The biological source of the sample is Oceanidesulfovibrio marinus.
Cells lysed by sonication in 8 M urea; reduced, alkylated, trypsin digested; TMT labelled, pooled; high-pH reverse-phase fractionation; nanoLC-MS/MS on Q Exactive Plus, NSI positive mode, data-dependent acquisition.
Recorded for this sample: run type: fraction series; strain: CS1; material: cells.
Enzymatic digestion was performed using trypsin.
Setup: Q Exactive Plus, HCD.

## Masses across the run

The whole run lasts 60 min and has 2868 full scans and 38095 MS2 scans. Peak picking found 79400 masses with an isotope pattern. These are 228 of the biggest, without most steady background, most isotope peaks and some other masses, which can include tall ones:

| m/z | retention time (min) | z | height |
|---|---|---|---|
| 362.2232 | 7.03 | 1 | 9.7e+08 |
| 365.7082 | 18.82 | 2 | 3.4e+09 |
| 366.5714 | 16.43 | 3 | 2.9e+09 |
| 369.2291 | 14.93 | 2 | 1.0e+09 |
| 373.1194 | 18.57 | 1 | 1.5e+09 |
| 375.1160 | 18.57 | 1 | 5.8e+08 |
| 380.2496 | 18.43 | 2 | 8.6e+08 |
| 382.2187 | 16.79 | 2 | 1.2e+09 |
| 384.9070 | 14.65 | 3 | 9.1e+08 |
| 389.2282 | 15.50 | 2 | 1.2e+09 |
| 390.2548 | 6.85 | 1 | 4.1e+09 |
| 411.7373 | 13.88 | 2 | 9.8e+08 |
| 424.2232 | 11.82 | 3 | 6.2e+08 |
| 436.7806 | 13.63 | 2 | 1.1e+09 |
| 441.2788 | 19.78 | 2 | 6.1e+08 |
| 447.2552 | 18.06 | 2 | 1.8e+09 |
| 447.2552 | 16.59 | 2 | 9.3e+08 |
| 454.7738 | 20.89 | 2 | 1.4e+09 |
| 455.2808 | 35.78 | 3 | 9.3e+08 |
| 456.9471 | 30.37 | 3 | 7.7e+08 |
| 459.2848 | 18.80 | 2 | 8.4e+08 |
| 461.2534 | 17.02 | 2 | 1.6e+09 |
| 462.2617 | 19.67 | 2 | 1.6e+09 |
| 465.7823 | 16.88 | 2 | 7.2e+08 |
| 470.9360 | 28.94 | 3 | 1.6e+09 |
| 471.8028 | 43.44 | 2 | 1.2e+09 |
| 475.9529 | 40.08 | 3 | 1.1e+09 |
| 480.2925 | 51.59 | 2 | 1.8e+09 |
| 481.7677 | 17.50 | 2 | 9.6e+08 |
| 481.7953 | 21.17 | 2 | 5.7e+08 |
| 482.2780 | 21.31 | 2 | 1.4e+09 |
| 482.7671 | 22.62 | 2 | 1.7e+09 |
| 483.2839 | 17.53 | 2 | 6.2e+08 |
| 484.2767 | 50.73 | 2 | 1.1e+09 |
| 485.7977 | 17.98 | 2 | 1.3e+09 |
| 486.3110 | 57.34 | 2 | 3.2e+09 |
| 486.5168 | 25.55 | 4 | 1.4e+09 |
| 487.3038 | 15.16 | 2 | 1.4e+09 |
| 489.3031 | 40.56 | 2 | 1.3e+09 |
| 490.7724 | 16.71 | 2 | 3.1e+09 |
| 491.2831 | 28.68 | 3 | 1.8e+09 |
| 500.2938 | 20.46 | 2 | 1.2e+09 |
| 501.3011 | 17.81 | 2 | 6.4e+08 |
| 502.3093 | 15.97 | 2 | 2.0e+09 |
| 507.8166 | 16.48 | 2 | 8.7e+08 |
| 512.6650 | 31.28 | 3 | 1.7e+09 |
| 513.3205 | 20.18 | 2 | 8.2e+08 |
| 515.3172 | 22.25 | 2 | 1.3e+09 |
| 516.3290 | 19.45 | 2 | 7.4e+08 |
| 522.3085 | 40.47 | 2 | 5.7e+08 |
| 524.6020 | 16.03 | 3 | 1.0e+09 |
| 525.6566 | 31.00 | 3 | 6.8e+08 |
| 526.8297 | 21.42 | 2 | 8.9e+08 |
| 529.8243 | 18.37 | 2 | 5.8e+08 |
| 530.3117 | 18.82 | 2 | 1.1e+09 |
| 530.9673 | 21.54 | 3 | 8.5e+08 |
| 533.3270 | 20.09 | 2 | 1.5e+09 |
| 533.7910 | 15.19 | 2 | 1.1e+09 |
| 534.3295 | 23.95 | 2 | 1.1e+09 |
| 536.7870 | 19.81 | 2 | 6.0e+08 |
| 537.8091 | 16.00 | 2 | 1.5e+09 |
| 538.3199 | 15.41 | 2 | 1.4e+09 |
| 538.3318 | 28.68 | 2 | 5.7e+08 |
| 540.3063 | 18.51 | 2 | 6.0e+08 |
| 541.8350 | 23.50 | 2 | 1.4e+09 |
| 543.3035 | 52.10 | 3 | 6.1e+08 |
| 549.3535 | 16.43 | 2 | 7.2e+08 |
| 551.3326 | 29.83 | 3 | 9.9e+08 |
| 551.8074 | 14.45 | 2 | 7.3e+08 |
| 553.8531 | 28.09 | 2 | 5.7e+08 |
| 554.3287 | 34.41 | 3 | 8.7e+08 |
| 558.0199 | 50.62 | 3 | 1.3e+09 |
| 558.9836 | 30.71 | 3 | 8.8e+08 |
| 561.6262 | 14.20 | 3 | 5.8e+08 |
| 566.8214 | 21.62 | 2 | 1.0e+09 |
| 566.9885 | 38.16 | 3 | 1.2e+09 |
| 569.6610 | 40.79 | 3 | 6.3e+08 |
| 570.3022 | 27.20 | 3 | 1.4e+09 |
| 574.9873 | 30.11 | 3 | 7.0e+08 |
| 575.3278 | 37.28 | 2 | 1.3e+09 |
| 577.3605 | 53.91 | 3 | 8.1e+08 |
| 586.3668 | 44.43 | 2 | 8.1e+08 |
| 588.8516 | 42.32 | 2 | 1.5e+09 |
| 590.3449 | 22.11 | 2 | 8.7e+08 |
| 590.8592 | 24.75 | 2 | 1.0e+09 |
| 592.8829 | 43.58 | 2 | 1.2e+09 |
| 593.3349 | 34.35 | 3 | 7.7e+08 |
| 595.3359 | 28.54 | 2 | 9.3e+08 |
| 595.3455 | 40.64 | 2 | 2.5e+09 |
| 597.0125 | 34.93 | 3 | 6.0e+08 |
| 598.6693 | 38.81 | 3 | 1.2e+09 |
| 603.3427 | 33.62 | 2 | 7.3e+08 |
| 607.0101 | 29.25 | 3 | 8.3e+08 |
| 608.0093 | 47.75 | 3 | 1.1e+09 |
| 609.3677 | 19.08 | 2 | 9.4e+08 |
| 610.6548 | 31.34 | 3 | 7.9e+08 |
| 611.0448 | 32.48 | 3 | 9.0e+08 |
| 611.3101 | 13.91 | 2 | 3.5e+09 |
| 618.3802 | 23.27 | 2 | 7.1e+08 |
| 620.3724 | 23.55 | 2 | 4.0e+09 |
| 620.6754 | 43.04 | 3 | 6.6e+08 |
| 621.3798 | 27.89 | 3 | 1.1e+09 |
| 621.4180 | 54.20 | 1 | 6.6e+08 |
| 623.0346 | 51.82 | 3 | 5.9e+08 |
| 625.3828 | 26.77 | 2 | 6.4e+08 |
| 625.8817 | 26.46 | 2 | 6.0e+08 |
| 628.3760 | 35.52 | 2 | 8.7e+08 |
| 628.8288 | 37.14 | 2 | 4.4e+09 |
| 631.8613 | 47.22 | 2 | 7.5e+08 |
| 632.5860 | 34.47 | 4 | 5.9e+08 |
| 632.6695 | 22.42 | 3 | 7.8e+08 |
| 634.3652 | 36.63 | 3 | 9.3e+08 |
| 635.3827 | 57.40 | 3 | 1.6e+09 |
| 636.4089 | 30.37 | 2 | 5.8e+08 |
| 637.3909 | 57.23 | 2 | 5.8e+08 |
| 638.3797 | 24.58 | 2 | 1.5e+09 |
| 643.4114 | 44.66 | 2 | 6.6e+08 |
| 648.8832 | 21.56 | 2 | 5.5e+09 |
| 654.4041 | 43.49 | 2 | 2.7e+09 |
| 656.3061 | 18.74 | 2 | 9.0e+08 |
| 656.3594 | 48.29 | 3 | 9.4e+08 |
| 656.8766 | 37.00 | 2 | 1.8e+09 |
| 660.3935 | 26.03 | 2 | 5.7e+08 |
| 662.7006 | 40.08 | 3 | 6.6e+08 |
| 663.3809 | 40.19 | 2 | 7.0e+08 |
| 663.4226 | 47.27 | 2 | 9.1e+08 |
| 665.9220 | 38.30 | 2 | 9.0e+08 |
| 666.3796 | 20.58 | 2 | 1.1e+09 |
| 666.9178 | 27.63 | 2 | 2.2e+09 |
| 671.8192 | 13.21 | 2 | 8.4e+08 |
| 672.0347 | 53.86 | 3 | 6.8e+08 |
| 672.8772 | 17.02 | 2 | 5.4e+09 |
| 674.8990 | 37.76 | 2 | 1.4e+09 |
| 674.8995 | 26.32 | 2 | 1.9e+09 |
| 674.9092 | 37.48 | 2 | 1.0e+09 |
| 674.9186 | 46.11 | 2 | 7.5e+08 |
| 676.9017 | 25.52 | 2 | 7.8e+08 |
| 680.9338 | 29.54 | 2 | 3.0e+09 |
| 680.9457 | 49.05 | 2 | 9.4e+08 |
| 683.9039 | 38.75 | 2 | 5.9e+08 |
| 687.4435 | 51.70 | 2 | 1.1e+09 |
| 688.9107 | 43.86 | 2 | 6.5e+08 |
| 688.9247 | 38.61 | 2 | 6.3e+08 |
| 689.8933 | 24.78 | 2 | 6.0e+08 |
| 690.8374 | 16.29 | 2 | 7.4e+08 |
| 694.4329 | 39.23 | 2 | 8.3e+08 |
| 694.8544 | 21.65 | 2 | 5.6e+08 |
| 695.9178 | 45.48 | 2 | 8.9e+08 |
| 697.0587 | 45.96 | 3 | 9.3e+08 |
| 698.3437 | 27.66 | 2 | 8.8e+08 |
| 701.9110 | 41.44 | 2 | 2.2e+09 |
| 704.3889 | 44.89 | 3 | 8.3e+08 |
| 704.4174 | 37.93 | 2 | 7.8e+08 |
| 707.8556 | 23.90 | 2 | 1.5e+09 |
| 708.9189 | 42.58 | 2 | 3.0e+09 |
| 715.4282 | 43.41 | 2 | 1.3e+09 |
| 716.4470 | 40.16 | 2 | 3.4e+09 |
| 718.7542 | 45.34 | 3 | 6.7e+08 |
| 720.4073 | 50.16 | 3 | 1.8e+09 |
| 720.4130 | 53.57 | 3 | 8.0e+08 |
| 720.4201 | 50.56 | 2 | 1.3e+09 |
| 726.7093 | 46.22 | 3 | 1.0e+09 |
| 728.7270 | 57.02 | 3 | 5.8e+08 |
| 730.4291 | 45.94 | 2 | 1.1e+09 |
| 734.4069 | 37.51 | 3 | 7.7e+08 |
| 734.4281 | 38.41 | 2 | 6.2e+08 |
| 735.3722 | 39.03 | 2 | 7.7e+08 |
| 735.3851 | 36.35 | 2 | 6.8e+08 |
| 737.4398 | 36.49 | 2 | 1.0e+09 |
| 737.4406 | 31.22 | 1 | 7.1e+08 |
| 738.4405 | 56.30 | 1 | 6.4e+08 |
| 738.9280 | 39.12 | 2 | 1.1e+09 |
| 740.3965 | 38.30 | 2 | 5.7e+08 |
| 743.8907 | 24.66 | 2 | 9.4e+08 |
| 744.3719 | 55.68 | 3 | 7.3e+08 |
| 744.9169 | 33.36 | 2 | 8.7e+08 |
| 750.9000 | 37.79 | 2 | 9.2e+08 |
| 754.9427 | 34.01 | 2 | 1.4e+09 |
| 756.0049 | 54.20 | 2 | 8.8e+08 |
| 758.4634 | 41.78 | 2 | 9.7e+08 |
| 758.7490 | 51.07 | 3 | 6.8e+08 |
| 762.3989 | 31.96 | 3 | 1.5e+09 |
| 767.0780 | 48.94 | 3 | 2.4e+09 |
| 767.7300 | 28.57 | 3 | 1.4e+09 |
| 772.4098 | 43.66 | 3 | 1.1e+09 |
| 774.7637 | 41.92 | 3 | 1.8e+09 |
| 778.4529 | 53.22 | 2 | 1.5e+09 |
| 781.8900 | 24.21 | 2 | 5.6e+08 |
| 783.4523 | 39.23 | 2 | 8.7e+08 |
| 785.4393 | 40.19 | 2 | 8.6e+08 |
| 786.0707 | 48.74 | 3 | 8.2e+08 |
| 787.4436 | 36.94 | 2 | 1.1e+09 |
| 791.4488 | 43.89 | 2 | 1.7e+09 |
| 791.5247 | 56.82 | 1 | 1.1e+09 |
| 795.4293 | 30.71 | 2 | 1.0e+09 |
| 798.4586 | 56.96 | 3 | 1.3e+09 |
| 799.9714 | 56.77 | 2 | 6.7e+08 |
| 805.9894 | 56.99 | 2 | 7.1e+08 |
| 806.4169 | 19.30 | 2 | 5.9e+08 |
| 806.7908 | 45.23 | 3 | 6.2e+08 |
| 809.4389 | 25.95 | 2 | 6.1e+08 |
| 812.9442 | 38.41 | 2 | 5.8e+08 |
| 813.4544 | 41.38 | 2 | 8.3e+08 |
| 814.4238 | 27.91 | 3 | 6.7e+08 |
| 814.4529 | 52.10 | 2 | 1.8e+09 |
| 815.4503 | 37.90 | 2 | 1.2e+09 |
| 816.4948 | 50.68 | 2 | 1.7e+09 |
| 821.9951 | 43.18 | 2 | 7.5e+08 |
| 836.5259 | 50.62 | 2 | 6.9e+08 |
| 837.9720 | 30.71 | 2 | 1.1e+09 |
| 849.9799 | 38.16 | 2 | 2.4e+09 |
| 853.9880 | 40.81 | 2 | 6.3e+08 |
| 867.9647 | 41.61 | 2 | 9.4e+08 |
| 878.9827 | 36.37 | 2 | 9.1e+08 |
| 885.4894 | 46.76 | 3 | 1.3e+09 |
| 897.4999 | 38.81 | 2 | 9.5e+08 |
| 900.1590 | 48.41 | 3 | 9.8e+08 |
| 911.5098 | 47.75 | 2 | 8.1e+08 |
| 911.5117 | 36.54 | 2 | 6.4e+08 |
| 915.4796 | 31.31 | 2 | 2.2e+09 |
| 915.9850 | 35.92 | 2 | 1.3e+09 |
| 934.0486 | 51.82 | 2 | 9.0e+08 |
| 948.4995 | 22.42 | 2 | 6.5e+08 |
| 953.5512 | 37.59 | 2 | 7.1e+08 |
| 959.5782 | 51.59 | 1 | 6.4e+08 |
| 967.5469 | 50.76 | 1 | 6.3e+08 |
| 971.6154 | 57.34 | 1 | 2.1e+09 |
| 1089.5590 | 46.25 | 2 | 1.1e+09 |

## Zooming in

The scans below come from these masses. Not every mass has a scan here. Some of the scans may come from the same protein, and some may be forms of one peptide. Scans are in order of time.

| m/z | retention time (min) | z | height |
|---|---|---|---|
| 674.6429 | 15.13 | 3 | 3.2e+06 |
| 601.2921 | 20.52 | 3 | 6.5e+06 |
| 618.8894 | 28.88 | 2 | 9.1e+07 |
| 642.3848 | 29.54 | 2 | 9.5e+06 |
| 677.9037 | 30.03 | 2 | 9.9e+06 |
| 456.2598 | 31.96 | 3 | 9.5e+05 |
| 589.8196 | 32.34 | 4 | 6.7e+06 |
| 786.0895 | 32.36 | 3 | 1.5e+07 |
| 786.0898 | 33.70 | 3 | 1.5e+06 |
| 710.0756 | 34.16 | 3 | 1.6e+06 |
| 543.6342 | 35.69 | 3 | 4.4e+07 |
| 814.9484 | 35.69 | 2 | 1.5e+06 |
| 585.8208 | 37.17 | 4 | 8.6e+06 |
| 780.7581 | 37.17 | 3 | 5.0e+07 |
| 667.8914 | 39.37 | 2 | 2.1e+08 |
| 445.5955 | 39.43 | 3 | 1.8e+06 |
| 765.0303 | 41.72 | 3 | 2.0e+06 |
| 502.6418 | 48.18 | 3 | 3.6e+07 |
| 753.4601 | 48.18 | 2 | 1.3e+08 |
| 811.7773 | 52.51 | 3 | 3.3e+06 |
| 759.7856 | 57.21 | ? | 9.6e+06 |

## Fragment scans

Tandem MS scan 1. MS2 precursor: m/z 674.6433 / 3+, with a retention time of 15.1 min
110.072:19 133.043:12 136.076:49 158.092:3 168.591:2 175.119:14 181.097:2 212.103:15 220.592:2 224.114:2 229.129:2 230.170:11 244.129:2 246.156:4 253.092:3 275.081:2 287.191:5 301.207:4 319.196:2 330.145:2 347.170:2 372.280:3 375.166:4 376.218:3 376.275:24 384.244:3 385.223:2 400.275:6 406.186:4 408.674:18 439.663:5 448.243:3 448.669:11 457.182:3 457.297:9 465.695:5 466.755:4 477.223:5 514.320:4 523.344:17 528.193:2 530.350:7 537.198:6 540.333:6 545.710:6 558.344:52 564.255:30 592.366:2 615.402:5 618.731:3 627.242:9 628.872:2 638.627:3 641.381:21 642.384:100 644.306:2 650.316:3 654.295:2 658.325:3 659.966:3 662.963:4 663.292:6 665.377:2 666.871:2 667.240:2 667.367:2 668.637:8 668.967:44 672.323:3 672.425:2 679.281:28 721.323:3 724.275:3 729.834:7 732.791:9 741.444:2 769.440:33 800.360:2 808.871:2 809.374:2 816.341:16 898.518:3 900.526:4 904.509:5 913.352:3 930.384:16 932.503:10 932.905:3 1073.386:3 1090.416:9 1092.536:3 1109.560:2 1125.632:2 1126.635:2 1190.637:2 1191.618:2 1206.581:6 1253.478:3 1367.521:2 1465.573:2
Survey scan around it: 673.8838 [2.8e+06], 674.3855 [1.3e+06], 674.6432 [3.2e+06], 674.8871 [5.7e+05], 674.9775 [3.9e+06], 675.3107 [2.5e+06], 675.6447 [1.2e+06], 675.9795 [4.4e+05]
Best candidate: (+229.16)-GIGTPNYC(+57.02)NHDSAC(+57.02)AR
Estimated probability: 99%
Peaks accounted for:
mz,ion
175.119,y1
246.156,y2
406.186,y3
477.223,y4
564.255,y5
679.281,y6
816.341,y7
408.674,y7++
930.384,y8
465.695,y8++
1090.416,y9
545.710,y9++
1253.478,y10
627.242,y10++
1367.521,y11
732.791,y12++
287.191,b1
400.275,b2
457.297,b3
558.344,b4
769.440,b6
932.503,b7
1092.536,b8
1206.581,b9
672.323,b10++
729.834,b11++
808.871,b13++
158.092,y1-NH3
229.129,y2-NH3
913.352,y8-NH3
457.182,y8-NH3++
1073.386,y9-NH3
537.198,y9-NH3++
618.731,y10-NH3++
724.275,y12-NH3++
540.333,b4-H2O
721.323,b11-NH3++
800.360,b13-NH3++
372.280,a2
530.350,a4
741.444,a6
904.509,a7
668.637,precursor-H2O+++
668.967,precursor-NH3+++
212.103,int. PN
253.092,int. HD
275.081,int. C(+57.02)N
375.166,int. PNY
110.072,imm. H
133.043,imm. C(cam)
136.076,imm. Y
230.170,cleaved tag
809.374,b13++ isotope

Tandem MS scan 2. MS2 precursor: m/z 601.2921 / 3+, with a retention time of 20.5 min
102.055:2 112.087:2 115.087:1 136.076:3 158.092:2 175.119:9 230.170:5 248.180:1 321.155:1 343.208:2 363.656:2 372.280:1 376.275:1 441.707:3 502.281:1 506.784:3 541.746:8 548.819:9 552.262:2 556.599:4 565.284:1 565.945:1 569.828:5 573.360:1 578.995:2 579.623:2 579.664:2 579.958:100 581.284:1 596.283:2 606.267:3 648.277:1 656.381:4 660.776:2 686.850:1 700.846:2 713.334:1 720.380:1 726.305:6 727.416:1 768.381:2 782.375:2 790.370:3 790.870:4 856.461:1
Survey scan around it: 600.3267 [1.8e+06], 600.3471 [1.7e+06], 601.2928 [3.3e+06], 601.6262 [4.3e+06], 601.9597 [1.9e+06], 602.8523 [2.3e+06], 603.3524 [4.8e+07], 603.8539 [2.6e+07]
Best candidate: (+229.16)-M(+15.99)LTEAERPC(+57.02)MYR
Estimated probability: 99%
Peaks accounted for:
mz,ion
175.119,y1
726.305,y5
363.656,y5++
441.707,y6++
541.746,y8++
606.267,y9++
713.334,y11++
720.380,b4
158.092,y1-NH3
321.155,y2-NH3
648.277,y10-NH3++
656.381,b4-CH4SO
727.416,b5-CH4SO
856.461,b6-CH4SO
579.958,precursor-CH4SO+++
102.055,imm. E
112.087,imm. R-NH3
136.076,imm. Y
230.170,cleaved tag

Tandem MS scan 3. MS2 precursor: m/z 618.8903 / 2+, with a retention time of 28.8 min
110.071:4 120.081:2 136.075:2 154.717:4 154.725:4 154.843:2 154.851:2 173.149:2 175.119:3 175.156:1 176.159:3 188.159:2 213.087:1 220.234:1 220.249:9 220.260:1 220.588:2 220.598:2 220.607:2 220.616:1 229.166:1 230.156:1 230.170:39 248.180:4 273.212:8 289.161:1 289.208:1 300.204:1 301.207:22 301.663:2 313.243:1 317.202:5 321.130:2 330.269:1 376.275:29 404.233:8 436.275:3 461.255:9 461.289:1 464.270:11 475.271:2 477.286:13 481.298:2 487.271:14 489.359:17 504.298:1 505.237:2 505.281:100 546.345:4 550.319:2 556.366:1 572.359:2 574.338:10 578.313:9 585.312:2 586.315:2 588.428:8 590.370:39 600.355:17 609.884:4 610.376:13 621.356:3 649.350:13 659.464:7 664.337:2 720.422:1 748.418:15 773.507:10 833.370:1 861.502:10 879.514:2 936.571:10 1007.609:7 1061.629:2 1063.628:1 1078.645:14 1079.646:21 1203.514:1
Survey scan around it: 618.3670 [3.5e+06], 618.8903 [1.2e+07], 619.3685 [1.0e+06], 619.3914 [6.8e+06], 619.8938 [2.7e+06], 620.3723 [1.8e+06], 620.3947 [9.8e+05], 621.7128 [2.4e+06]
Best candidate: (+229.16)-AYNAVIK(+229.16)
Estimated probability: 99%
Peaks accounted for:
mz,ion
376.275,y1
489.359,y2
588.428,y3
659.464,y4
773.507,y5
936.571,y6
301.207,b1
464.270,b2
578.313,b3
649.350,b4
748.418,b5
861.502,b6
273.212,a1
436.275,a2
550.319,a3
621.356,a4
720.422,a5
609.884,precursor-H2O++
610.376,precursor-NH3++
136.075,imm. Y
230.170,cleaved tag

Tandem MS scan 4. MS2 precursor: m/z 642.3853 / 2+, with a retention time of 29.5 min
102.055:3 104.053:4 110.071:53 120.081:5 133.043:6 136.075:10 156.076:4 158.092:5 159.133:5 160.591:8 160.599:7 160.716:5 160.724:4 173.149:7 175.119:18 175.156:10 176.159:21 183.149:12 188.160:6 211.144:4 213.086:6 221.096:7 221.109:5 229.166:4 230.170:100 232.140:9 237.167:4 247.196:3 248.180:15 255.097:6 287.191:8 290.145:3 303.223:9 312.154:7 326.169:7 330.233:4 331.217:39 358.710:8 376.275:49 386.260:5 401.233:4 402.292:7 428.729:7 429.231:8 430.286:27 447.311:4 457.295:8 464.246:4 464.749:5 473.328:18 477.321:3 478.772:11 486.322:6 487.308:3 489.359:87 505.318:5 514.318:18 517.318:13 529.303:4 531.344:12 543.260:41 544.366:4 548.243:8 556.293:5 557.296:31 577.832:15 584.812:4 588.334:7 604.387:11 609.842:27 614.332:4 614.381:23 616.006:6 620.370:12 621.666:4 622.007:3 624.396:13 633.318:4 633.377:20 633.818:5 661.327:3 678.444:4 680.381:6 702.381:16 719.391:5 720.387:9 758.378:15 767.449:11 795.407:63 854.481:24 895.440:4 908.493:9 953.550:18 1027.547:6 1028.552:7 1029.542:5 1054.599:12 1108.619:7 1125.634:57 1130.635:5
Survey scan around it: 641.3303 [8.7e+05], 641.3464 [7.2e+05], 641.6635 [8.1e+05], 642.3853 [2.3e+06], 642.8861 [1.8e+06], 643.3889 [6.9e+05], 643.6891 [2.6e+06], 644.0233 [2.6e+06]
Best candidate: (+229.16)-TVSYDLK(+229.16)
Estimated probability: 99%
Peaks accounted for:
mz,ion
376.275,y1
489.359,y2
604.387,y3
767.449,y4
854.481,y5
953.550,y6
331.217,b1
430.286,b2
517.318,b3
680.381,b4
795.407,b5
908.493,b6
303.223,a1
402.292,a2
633.377,precursor-H2O++
136.075,imm. Y
230.170,cleaved tag

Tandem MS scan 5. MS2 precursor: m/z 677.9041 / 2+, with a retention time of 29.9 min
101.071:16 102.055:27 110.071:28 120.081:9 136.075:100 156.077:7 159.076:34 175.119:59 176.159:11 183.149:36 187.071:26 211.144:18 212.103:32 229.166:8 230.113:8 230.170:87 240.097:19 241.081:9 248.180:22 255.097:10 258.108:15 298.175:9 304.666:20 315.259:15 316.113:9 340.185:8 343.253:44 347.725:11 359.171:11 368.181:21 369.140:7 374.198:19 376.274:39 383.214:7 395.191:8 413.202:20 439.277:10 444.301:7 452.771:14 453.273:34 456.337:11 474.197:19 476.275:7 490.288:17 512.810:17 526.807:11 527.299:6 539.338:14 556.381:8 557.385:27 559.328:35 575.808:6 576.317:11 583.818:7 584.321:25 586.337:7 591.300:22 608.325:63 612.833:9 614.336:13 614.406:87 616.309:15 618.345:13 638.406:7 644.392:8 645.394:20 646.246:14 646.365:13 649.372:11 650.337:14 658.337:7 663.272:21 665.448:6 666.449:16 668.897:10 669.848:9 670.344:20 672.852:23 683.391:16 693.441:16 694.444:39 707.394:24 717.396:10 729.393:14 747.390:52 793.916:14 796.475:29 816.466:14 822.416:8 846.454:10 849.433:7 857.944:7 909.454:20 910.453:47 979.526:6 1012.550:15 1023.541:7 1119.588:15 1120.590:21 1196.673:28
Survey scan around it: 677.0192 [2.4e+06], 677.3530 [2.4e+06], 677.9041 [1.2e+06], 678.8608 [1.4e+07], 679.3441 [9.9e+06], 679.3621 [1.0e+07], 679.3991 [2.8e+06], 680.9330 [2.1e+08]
Best candidate: (+229.16)-LTDSAVYK(+229.16)
Estimated probability: 99%
Peaks accounted for:
mz,ion
376.274,y1
539.338,y2
638.406,y3
796.475,y5
1012.550,y7
343.253,b1
444.301,b2
559.328,b3
646.365,b4
717.396,b5
816.466,b6
979.526,b7
315.259,a1
668.897,precursor-H2O++
136.075,imm. Y
230.170,cleaved tag
Looks chimeric with: (+229.16)-IM(+15.99)QEYPLSDVPQAHR, 3+, precursor 677.02. Ions: y1 175.119, y3 383.214, b2 490.288, y5 608.325, b3 618.345, y6 707.394, b4 747.390, y7 822.416, y8 909.454, b5 910.453, y10 1119.588, b7 1120.590

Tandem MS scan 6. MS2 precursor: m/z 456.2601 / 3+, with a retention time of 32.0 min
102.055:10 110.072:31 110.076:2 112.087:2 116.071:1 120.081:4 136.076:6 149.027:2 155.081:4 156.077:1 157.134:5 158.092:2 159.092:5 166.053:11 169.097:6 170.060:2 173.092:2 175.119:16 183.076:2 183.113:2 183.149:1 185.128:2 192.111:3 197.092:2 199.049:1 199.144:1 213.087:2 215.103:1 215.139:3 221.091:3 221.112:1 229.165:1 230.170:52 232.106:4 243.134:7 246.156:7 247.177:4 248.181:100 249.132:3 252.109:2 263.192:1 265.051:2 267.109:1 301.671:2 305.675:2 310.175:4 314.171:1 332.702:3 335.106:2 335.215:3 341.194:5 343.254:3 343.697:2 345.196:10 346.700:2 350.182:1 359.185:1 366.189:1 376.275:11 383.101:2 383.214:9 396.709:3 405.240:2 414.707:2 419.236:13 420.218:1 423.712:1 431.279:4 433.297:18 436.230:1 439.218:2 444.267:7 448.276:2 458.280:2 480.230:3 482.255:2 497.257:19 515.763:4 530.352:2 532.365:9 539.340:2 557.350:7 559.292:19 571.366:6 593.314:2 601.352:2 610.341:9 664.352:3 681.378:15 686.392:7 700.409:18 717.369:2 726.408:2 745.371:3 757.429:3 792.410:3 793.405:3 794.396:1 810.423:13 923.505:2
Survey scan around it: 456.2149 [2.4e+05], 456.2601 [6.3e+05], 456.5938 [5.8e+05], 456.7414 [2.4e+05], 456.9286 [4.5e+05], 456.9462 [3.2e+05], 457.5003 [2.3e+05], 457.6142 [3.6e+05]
Best candidate: (+229.16)-DVLESW(+31.99)K(+229.16)
Estimated probability: 90%
Peaks accounted for:
mz,ion
376.275,y1
681.378,y3
341.194,y3++
810.423,y4
923.505,y5
345.196,b1
444.267,b2
557.350,b3
686.392,b4
664.352,y3-NH3
792.410,y4-H2O
396.709,y4-H2O++
539.340,b3-H2O
102.055,imm. E
159.092,imm. W
230.170,cleaved tag

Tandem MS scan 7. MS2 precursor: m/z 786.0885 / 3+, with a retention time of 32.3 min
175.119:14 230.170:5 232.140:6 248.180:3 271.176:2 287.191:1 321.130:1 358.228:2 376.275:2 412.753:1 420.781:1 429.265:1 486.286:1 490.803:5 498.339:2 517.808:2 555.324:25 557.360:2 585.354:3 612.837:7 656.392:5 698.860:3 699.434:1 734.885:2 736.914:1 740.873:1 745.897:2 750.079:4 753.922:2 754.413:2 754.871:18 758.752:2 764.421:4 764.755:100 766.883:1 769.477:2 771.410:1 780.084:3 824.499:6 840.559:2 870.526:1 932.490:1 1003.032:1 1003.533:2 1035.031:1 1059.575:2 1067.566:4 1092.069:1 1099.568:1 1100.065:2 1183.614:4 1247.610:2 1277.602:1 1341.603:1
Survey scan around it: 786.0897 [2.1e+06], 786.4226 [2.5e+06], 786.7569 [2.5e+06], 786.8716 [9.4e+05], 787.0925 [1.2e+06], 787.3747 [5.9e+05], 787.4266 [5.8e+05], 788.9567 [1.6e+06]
Best candidate: (+229.16)-GAAGVALTM(+15.99)DDERPQTPLIR
Estimated probability: 99%
Peaks accounted for:
mz,ion
175.119,y1
498.339,y4
824.499,y7
412.753,y7++
490.803,y8++
555.324,y9++
612.837,y10++
287.191,b1
358.228,b2
429.265,b3
486.286,b4
585.354,b5
656.392,b6
769.477,b7
870.526,b8
1247.610,b11
766.883,b13++
1035.031,b18++
271.176,y2-NH3
1183.614,b11-CH4SO
557.360,a5
764.755,precursor-CH4SO+++
780.084,precursor-H2O+++
230.170,cleaved tag

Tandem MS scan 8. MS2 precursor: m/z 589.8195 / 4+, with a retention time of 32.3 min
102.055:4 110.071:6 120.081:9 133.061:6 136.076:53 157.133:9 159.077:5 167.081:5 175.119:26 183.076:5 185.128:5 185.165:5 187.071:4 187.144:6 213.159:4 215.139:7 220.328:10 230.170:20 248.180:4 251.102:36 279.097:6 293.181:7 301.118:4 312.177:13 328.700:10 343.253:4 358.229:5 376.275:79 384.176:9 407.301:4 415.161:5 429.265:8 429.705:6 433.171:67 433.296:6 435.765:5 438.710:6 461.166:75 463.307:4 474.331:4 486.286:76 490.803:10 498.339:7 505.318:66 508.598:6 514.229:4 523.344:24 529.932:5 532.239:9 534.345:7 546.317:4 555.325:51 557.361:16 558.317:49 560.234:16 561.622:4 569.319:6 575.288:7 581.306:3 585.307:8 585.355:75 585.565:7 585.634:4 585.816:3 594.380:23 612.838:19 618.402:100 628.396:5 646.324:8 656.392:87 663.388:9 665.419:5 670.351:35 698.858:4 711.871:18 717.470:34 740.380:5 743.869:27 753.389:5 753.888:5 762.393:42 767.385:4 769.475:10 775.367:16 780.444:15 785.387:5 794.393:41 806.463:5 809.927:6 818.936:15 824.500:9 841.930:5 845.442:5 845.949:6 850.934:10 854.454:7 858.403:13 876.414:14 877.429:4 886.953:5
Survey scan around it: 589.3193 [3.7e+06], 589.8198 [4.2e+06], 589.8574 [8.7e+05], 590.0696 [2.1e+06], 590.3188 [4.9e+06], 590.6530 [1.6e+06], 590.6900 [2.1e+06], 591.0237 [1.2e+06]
Same neutral mass as scan 7, in a different charge state and at about the same time. The peaks in common include scan 7's b6, b7, y1, y4, y7, y8++, y9++ and y10++.
Best candidate: (+229.16)-GAAGVALTM(+15.99)DDERPQTPLIR
Estimated probability: 99%
Peaks accounted for:
mz,ion
175.119,y1
498.339,y4
824.500,y7
490.803,y8++
555.325,y9++
612.838,y10++
670.351,y11++
743.869,y12++
794.393,y13++
529.932,y13+++
850.934,y14++
358.229,b2
429.265,b3
486.286,b4
585.355,b5
656.392,b6
769.475,b7
546.317,y9-H2O++
711.871,y12-CH4SO++
762.393,y13-CH4SO++
785.387,y13-H2O++
818.936,y14-CH4SO++
841.930,y14-H2O++
557.361,a5
628.396,a6
585.565,precursor-NH3++++
102.055,imm. E
230.170,cleaved tag
585.816,precursor-NH3++++ isotope

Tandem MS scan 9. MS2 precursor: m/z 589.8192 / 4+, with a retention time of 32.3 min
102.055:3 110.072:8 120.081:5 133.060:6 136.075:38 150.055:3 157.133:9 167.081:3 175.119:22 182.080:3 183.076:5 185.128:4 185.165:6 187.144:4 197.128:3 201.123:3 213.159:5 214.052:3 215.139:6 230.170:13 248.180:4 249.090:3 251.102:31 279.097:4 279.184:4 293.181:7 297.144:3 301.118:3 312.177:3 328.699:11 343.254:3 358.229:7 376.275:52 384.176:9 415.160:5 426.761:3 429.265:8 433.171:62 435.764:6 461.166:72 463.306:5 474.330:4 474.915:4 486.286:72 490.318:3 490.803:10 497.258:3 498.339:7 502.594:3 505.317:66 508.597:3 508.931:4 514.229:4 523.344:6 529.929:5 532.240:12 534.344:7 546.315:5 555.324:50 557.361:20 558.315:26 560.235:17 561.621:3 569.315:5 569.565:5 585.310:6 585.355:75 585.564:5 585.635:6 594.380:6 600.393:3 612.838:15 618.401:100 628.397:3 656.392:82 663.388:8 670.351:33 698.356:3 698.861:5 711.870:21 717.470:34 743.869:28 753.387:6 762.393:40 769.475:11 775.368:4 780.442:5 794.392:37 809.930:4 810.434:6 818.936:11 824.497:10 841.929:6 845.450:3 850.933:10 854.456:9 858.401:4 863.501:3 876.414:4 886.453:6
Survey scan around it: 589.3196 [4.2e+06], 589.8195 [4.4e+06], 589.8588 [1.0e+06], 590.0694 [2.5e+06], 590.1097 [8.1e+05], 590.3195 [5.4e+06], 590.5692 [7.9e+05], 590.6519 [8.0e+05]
Same precursor as scan 8 and at about the same time. Shared peaks include that scan's y8++, y9++, y10++, y11++, y12++, y13++, y13+++ and y14++.
Best candidate: (+229.16)-GAAGVALTM(+15.99)DDERPQTPLIR
Estimated probability: 99%
Peaks accounted for:
mz,ion
175.119,y1
498.339,y4
824.497,y7
490.803,y8++
555.324,y9++
612.838,y10++
670.351,y11++
743.869,y12++
794.392,y13++
529.929,y13+++
850.933,y14++
886.453,y15++
358.229,b2
429.265,b3
486.286,b4
585.355,b5
656.392,b6
769.475,b7
546.315,y9-H2O++
711.870,y12-CH4SO++
762.393,y13-CH4SO++
818.936,y14-CH4SO++
841.929,y14-H2O++
854.456,y15-CH4SO++
557.361,a5
628.397,a6
585.310,precursor-H2O++++
585.564,precursor-NH3++++
102.055,imm. E
230.170,cleaved tag

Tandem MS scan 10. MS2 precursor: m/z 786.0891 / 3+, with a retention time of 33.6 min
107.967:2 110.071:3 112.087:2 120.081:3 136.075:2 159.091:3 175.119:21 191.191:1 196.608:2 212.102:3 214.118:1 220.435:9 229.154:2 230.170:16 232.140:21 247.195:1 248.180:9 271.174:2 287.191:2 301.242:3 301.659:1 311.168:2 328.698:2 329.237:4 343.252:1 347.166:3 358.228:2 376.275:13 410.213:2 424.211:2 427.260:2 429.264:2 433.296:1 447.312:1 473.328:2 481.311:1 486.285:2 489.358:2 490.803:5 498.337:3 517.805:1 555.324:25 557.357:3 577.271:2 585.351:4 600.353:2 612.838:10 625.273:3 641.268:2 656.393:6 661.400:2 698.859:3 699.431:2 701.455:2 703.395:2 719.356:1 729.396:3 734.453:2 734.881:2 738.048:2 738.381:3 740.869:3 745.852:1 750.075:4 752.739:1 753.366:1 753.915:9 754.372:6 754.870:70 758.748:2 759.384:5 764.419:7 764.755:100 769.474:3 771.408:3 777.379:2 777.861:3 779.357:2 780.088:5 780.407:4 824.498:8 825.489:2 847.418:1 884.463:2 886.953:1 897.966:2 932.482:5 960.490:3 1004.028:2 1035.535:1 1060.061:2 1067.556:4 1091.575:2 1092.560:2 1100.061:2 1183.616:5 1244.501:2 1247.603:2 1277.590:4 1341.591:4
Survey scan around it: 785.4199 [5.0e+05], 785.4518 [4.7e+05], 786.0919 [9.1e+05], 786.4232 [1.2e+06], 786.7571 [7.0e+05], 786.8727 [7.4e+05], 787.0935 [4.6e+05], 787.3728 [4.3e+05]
Same precursor as scan 7. Recurring here: scan 7's b7, b11, y1, y4, y7, y8++, y9++ and y10++.
Best candidate: (+229.16)-GAAGVALTM(+15.99)DDERPQTPLIR
Estimated probability: 99%
Peaks accounted for:
mz,ion
175.119,y1
498.337,y4
824.498,y7
490.803,y8++
555.324,y9++
612.838,y10++
1035.535,y19++
287.191,b1
358.228,b2
429.264,b3
486.285,b4
585.351,b5
656.393,b6
769.474,b7
1247.603,b11
1091.575,b19++
271.174,y2-NH3
481.311,y4-NH3
1183.616,b11-CH4SO
557.357,a5
764.755,precursor-CH4SO+++
780.088,precursor-H2O+++
780.407,precursor-NH3+++
112.087,imm. R-NH3
230.170,cleaved tag

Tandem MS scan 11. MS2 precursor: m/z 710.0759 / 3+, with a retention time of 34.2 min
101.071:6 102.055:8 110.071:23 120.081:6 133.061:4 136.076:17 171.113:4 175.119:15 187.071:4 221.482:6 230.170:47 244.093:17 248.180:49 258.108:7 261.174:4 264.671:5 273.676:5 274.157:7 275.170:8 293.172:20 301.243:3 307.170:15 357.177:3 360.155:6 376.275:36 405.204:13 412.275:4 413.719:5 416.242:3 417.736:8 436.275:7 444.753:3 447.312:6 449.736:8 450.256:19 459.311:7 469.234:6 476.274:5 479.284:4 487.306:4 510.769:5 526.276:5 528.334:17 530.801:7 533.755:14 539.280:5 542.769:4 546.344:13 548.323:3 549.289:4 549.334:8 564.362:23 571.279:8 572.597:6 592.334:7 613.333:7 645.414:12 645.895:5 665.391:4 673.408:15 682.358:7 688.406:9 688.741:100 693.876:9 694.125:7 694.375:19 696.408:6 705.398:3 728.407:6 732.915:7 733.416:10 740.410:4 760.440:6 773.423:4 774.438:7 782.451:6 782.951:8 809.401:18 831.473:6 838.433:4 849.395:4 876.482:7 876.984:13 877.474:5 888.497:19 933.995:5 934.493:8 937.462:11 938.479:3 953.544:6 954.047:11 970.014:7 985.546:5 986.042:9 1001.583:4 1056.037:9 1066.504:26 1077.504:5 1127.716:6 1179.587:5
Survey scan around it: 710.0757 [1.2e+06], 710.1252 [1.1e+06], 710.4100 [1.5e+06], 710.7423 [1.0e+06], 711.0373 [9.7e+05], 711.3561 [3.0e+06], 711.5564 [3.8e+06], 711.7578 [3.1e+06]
Best candidate: (+229.16)-SFM(+15.99)NLYPK(+229.16)PEAK(+229.16)
Estimated probability: 90%
Peaks accounted for:
mz,ion
376.275,y1
447.312,y2
673.408,y4
1127.716,y6
564.362,y6++
645.895,y7++
838.433,b5
728.407,b8++
774.438,b5-CH4SO
436.275,a2
688.741,precursor-CH4SO+++
102.055,imm. E
120.081,imm. F
136.076,imm. Y
230.170,cleaved tag

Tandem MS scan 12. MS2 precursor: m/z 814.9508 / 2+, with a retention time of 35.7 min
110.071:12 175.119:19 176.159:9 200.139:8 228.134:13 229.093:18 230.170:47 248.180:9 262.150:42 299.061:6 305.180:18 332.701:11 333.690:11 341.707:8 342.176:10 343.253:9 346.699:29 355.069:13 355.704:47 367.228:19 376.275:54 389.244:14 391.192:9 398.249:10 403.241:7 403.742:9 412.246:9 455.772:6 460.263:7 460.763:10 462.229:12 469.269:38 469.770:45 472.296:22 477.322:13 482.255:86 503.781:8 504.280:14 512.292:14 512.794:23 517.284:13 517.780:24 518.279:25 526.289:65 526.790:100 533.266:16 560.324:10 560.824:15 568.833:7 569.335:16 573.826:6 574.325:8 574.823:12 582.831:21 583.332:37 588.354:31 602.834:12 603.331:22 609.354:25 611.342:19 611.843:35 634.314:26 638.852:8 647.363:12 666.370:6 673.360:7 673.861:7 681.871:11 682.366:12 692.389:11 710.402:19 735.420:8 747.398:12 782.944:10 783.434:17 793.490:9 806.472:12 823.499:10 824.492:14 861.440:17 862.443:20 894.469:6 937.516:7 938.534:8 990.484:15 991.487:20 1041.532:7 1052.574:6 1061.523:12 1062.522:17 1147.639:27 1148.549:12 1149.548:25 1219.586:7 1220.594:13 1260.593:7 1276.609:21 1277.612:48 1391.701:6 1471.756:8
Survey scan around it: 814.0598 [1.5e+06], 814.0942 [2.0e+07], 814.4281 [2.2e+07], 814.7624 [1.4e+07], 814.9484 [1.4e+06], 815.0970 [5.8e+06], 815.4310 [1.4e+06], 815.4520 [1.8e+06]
Best candidate: (+229.16)-HDPLMAFPDK(+229.16)
Estimated probability: 99%
Peaks accounted for:
mz,ion
376.275,y1
588.354,y3
735.420,y4
806.472,y5
1147.639,y8
574.325,y8++
367.228,b1
482.255,b2
692.389,b4
894.469,b6
1041.532,b7
517.284,y7-NH3++
110.071,imm. H
230.170,cleaved tag

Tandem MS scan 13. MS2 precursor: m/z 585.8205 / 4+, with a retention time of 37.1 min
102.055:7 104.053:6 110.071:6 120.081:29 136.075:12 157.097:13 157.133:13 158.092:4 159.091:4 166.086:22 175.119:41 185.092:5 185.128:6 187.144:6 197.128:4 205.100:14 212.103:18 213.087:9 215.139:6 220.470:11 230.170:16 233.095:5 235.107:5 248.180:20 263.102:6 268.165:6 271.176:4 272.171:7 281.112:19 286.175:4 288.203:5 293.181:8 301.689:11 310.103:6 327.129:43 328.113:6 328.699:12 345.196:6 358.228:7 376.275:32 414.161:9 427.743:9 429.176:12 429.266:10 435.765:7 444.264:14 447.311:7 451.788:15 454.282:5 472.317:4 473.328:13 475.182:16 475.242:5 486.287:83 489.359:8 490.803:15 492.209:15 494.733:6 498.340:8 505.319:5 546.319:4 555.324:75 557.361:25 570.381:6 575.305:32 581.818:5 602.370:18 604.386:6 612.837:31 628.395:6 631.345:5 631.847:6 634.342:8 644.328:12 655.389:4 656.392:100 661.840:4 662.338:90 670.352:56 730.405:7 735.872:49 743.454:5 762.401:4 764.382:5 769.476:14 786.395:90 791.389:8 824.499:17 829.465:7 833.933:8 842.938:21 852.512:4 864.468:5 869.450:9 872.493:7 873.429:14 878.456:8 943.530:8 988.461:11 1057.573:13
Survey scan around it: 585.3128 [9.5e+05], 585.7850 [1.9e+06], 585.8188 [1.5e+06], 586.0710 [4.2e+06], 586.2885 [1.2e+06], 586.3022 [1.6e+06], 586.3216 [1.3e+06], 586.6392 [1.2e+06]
Relative to scan 7, the neutral mass is about 15.99 Da lighter. The peaks in common include scan 7's b6, b7, y1, y4, y7, y8++, y9++ and y10++.
Best candidate: (+229.16)-GAAGVALTMDDERPQTPLIR
Estimated probability: 99%
Peaks accounted for:
mz,ion
175.119,y1
288.203,y2
498.340,y4
824.499,y7
490.803,y8++
555.324,y9++
612.837,y10++
670.352,y11++
735.872,y12++
786.395,y13++
842.938,y14++
878.456,y15++
358.228,b2
429.266,b3
486.287,b4
656.392,b6
769.476,b7
158.092,y1-NH3
271.176,y2-NH3
546.319,y9-H2O++
661.840,y11-NH3++
833.933,y14-H2O++
869.450,y15-H2O++
852.512,b8-H2O
628.395,a6
157.097,int. GV
157.133,int. AL-CO
185.128,int. AL
187.144,int. LT-CO
197.128,int. LT-H2O
205.100,int. TM-CO
215.139,int. LT
233.095,int. TM
268.165,int. ALT-H2O
286.175,int. ALT
102.055,imm. E
104.053,imm. M
230.170,cleaved tag

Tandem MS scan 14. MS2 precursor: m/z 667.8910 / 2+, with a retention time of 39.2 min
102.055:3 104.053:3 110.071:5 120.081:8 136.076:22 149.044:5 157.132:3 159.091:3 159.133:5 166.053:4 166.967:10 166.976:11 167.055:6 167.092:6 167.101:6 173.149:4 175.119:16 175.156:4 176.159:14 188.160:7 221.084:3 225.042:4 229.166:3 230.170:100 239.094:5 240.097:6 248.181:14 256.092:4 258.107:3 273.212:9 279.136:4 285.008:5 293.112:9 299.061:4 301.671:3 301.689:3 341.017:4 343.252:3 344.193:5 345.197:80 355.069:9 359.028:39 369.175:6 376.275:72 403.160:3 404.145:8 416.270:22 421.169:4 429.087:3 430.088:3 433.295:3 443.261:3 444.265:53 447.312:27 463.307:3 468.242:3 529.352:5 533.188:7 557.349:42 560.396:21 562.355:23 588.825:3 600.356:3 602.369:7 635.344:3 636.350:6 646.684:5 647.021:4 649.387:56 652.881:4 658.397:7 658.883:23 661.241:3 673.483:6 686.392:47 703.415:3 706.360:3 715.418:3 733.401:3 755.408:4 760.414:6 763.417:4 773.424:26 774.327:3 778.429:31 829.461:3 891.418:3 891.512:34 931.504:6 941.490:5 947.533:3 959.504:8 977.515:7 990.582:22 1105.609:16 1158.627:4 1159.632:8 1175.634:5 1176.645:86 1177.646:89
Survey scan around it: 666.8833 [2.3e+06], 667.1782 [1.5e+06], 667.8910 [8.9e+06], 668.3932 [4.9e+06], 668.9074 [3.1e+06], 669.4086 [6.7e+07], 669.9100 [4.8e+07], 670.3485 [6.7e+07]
Against scan 6, this peptide measures about 31.99 Da lighter. The peaks in common include scan 6's b1, b2, b3, b4 and y1. Moved by the same mass: scan 6's y3 to 649.387, y4 to 778.429, y5 to 891.512.
Best candidate: (+229.16)-DVLESWK(+229.16)
Estimated probability: 99%
Peaks accounted for:
mz,ion
376.275,y1
562.355,y2
649.387,y3
778.429,y4
891.512,y5
990.582,y6
345.197,b1
444.265,b2
557.349,b3
686.392,b4
773.424,b5
959.504,b6
760.414,y4-H2O
755.408,b5-H2O
941.490,b6-H2O
416.270,a2
529.352,a3
658.397,a4
931.504,a6
658.883,precursor-H2O++
403.160,int. ESW
102.055,imm. E
159.091,imm. W
230.170,cleaved tag

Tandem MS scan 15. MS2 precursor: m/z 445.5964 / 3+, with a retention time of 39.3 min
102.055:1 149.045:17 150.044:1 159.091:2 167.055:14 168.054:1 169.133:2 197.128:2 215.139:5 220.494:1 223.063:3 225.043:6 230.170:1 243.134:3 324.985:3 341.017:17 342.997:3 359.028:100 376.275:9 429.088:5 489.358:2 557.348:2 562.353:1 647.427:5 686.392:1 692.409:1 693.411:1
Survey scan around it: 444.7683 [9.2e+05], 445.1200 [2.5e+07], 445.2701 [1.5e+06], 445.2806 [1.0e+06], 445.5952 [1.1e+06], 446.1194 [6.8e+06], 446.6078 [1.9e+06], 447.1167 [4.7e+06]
The same neutral mass as scan 14, at another charge and at about the same time. The peaks in common include scan 14's b3, b4, y1 and y2.
Best candidate: (+229.16)-DVLESWK(+229.16)
Estimated probability: 90%
Peaks accounted for:
mz,ion
376.275,y1
562.353,y2
557.348,b3
686.392,b4
102.055,imm. E
159.091,imm. W
230.170,cleaved tag

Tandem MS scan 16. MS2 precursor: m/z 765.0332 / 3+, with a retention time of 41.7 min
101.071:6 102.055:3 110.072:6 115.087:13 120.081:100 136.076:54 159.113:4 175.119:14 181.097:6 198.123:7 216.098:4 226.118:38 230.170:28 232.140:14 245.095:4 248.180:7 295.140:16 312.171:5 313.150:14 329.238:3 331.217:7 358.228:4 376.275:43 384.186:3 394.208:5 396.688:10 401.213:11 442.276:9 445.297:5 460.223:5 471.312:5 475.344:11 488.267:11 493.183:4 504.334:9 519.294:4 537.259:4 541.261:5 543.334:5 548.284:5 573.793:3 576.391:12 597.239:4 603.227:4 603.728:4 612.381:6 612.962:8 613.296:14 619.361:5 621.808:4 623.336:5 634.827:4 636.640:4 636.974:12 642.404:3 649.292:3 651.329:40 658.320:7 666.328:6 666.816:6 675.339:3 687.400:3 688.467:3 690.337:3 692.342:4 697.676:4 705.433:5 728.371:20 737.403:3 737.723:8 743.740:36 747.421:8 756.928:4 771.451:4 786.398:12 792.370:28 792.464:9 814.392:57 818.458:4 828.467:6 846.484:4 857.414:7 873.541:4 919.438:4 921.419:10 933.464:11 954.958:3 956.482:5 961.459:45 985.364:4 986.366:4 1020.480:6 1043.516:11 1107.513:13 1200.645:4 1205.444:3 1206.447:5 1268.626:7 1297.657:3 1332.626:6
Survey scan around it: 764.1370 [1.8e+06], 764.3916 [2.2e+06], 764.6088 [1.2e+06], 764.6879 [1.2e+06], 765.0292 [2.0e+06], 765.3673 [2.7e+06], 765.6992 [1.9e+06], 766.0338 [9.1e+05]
Best candidate: (+229.16)-GNSYYFPQSVEPM(+15.99)FPER
Estimated probability: 99%
Peaks accounted for:
mz,ion
175.119,y1
401.213,y3
548.284,y4
792.370,y6
396.688,y6++
921.419,y7
1020.480,y8
1107.513,y9
1332.626,y11
666.816,y11++
488.267,b3
651.329,b4
814.392,b5
961.459,b6
384.186,y3-NH3
728.371,y6-CH4SO
857.414,y7-CH4SO
956.482,y8-CH4SO
1043.516,y9-CH4SO
1268.626,y11-CH4SO
623.336,a4
786.398,a5
933.464,a6
295.140,int. PQS-H2O
313.150,int. PQS
541.261,int. PQSVE
101.071,imm. Q
102.055,imm. E
120.081,imm. F
136.076,imm. Y
230.170,cleaved tag

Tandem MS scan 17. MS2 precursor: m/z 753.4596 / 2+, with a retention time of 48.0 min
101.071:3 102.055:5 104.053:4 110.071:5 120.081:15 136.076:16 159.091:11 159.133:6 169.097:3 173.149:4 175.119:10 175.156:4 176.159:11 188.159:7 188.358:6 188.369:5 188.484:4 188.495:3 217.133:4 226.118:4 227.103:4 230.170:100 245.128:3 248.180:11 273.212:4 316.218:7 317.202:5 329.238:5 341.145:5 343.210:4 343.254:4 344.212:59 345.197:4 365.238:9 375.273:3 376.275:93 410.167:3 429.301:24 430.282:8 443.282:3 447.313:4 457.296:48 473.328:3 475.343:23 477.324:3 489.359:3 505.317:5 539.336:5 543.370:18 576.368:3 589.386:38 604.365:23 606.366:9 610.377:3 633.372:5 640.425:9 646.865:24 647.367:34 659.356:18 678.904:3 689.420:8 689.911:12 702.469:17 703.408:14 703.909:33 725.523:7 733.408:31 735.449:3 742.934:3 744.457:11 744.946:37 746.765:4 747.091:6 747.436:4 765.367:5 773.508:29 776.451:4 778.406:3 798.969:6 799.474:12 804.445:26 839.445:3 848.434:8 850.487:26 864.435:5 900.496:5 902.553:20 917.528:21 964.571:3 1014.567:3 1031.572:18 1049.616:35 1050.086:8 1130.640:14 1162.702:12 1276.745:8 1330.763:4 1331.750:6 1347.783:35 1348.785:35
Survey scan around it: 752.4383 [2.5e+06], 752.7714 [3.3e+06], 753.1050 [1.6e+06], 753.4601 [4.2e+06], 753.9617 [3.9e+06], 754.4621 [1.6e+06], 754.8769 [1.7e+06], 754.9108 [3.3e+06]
Best candidate: (+229.16)-NIFEAINVK(+229.16)
Estimated probability: 99%
Peaks accounted for:
mz,ion
376.275,y1
475.343,y2
589.386,y3
702.469,y4
773.508,y5
902.553,y6
1049.616,y7
1162.702,y8
344.212,b1
457.296,b2
604.365,b3
733.408,b4
804.445,b5
917.528,b6
1031.572,b7
1130.640,b8
900.496,b6-NH3
316.218,a1
429.301,a2
576.368,a3
776.451,a5
744.457,precursor-H2O++
744.946,precursor-NH3++
102.055,imm. E
120.081,imm. F
230.170,cleaved tag

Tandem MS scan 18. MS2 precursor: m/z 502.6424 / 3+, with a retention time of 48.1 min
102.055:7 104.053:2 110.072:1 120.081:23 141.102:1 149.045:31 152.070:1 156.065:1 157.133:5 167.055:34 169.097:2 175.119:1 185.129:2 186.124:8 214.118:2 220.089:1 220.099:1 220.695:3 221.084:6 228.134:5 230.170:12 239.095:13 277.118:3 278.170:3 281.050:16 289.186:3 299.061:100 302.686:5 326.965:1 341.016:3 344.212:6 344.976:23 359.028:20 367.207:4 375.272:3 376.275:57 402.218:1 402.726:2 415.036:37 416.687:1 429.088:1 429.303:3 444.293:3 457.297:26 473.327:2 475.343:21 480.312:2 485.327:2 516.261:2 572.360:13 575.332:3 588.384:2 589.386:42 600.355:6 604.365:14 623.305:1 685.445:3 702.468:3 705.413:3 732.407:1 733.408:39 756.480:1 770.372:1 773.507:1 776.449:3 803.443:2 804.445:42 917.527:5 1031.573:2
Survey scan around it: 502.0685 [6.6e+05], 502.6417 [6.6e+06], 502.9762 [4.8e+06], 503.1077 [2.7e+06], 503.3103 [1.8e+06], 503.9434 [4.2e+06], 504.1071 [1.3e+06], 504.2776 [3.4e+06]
Same neutral mass as scan 17, in a different charge state and at about the same time. Recurring here: scan 17's b5, b6, b7, y1, y2, y3, y4 and y5.
Best candidate: (+229.16)-NIFEAINVK(+229.16)
Estimated probability: 99%
Peaks accounted for:
mz,ion
376.275,y1
475.343,y2
589.386,y3
702.468,y4
773.507,y5
344.212,b1
457.297,b2
604.365,b3
733.408,b4
804.445,b5
917.527,b6
1031.573,b7
572.360,y3-NH3
685.445,y4-NH3
756.480,y5-NH3
429.303,a2
705.413,a4
776.449,a5
157.133,int. AI-CO
185.129,int. AI
186.124,int. NV-CO
214.118,int. NV
228.134,int. IN
277.118,int. FE
102.055,imm. E
120.081,imm. F
230.170,cleaved tag

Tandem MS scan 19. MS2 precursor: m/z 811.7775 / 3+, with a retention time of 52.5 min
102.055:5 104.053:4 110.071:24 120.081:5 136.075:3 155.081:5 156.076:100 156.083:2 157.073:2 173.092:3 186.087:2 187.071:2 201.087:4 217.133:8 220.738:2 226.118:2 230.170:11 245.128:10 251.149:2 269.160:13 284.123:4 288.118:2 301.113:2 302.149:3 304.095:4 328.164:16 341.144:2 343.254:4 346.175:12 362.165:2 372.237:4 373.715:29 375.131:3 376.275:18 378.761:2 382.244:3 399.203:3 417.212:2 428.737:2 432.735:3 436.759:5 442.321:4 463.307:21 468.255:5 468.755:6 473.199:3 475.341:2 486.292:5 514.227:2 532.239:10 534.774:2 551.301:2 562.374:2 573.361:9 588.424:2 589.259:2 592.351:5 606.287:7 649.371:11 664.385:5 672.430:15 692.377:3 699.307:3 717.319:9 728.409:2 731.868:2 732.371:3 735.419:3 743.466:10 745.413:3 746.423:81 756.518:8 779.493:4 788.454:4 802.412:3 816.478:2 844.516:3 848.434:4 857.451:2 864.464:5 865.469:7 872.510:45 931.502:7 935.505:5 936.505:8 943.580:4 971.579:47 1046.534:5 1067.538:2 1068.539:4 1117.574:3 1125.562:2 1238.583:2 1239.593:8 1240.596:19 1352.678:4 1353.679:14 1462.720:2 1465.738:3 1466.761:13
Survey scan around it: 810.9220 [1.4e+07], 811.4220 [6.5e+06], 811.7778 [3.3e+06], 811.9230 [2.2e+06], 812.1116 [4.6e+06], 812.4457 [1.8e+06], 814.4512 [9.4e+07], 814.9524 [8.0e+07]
Best candidate: (+229.16)-LVMVAEVPFTADGQPGESK(+229.16)
Estimated probability: 99%
Peaks accounted for:
mz,ion
376.275,y1
463.307,y2
592.351,y3
649.371,y4
746.423,y5
373.715,y5++
931.502,y7
1046.534,y8
1117.574,y9
731.868,y12++
343.254,b1
442.321,b2
573.361,b3
672.430,b4
743.466,b5
872.510,b6
971.579,b7
728.409,y5-H2O
857.451,y6-NH3
428.737,y6-H2O++
844.516,a6
943.580,a7
155.081,int. PG
173.092,int. TA
186.087,int. GQ
187.071,int. AD
201.087,int. AE
217.133,int. PF-CO
226.118,int. QP
245.128,int. PF
284.123,int. PGE
288.118,int. TAD
301.113,int. DGQ
328.164,int. PFT-H2O
346.175,int. PFT
417.212,int. PFTA
532.239,int. PFTAD
589.259,int. PFTADG
102.055,imm. E
104.053,imm. M
120.081,imm. F
230.170,cleaved tag
732.371,y12++ isotope

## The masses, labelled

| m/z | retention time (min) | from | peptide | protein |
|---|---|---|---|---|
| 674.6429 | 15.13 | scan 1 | (+229.16)-GIGTPNYC(+57.02)NHDSAC(+57.02)AR | Thiosulfate reductase (A0ABX6NEI8) |
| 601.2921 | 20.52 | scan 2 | (+229.16)-M(+15.99)LTEAERPC(+57.02)MYR | rnr |
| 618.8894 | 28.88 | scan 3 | (+229.16)-AYNAVIK(+229.16) | rnr |
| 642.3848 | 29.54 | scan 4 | (+229.16)-TVSYDLK(+229.16) | Thiosulfate reductase (A0ABX6NEI8) |
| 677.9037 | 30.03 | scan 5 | (+229.16)-LTDSAVYK(+229.16) | Thiosulfate reductase (A0ABX6NEI8) |
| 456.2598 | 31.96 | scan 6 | (+229.16)-DVLESW(+31.99)K(+229.16) | Thiosulfate reductase (A0ABX6NEI8) |
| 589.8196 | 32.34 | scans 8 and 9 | (+229.16)-GAAGVALTM(+15.99)DDERPQTPLIR | Thiosulfate reductase (A0ABX6NEI8) |
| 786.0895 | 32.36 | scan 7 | (+229.16)-GAAGVALTM(+15.99)DDERPQTPLIR | Thiosulfate reductase (A0ABX6NEI8) |
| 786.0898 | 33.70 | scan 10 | (+229.16)-GAAGVALTM(+15.99)DDERPQTPLIR | Thiosulfate reductase (A0ABX6NEI8) |
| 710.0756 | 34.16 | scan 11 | (+229.16)-SFM(+15.99)NLYPK(+229.16)PEAK(+229.16) | Thiosulfate reductase (A0ABX6NEI8) |
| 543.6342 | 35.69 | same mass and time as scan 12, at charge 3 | (+229.16)-HDPLMAFPDK(+229.16) | Thiosulfate reductase (A0ABX6NEI8) |
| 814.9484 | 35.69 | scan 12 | (+229.16)-HDPLMAFPDK(+229.16) | Thiosulfate reductase (A0ABX6NEI8) |
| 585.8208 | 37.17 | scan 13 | (+229.16)-GAAGVALTMDDERPQTPLIR | Thiosulfate reductase (A0ABX6NEI8) |
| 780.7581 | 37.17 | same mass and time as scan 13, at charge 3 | (+229.16)-GAAGVALTMDDERPQTPLIR | Thiosulfate reductase (A0ABX6NEI8) |
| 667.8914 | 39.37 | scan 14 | (+229.16)-DVLESWK(+229.16) | Thiosulfate reductase (A0ABX6NEI8) |
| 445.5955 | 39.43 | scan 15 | (+229.16)-DVLESWK(+229.16) | Thiosulfate reductase (A0ABX6NEI8) |
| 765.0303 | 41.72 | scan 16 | (+229.16)-GNSYYFPQSVEPM(+15.99)FPER | rnr |
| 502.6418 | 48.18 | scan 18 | (+229.16)-NIFEAINVK(+229.16) | Thiosulfate reductase (A0ABX6NEI8) |
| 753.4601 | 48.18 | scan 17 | (+229.16)-NIFEAINVK(+229.16) | Thiosulfate reductase (A0ABX6NEI8) |
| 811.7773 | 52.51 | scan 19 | (+229.16)-LVMVAEVPFTADGQPGESK(+229.16) | rnr |
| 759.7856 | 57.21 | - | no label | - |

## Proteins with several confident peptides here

- Scans 1, 4, 5, 6, 7, 8, 9, 10, 11, 12, 13, 14, 15, 17 and 18: 8 peptides of Thiosulfate reductase (E8L03_06385, A0ABX6NEI8). These scans cover residues 49-68, 124-139, 155-161, 172-180, 342-353, 397-406, 408-414 and 522-529 of its 699 residues.
- Scans 2, 3, 16 and 19: 4 peptides of Ribonuclease R (rnr, A0ABX6N9Z5). These scans cover residues 317-333, 348-373 and 471-482 of its 722 residues.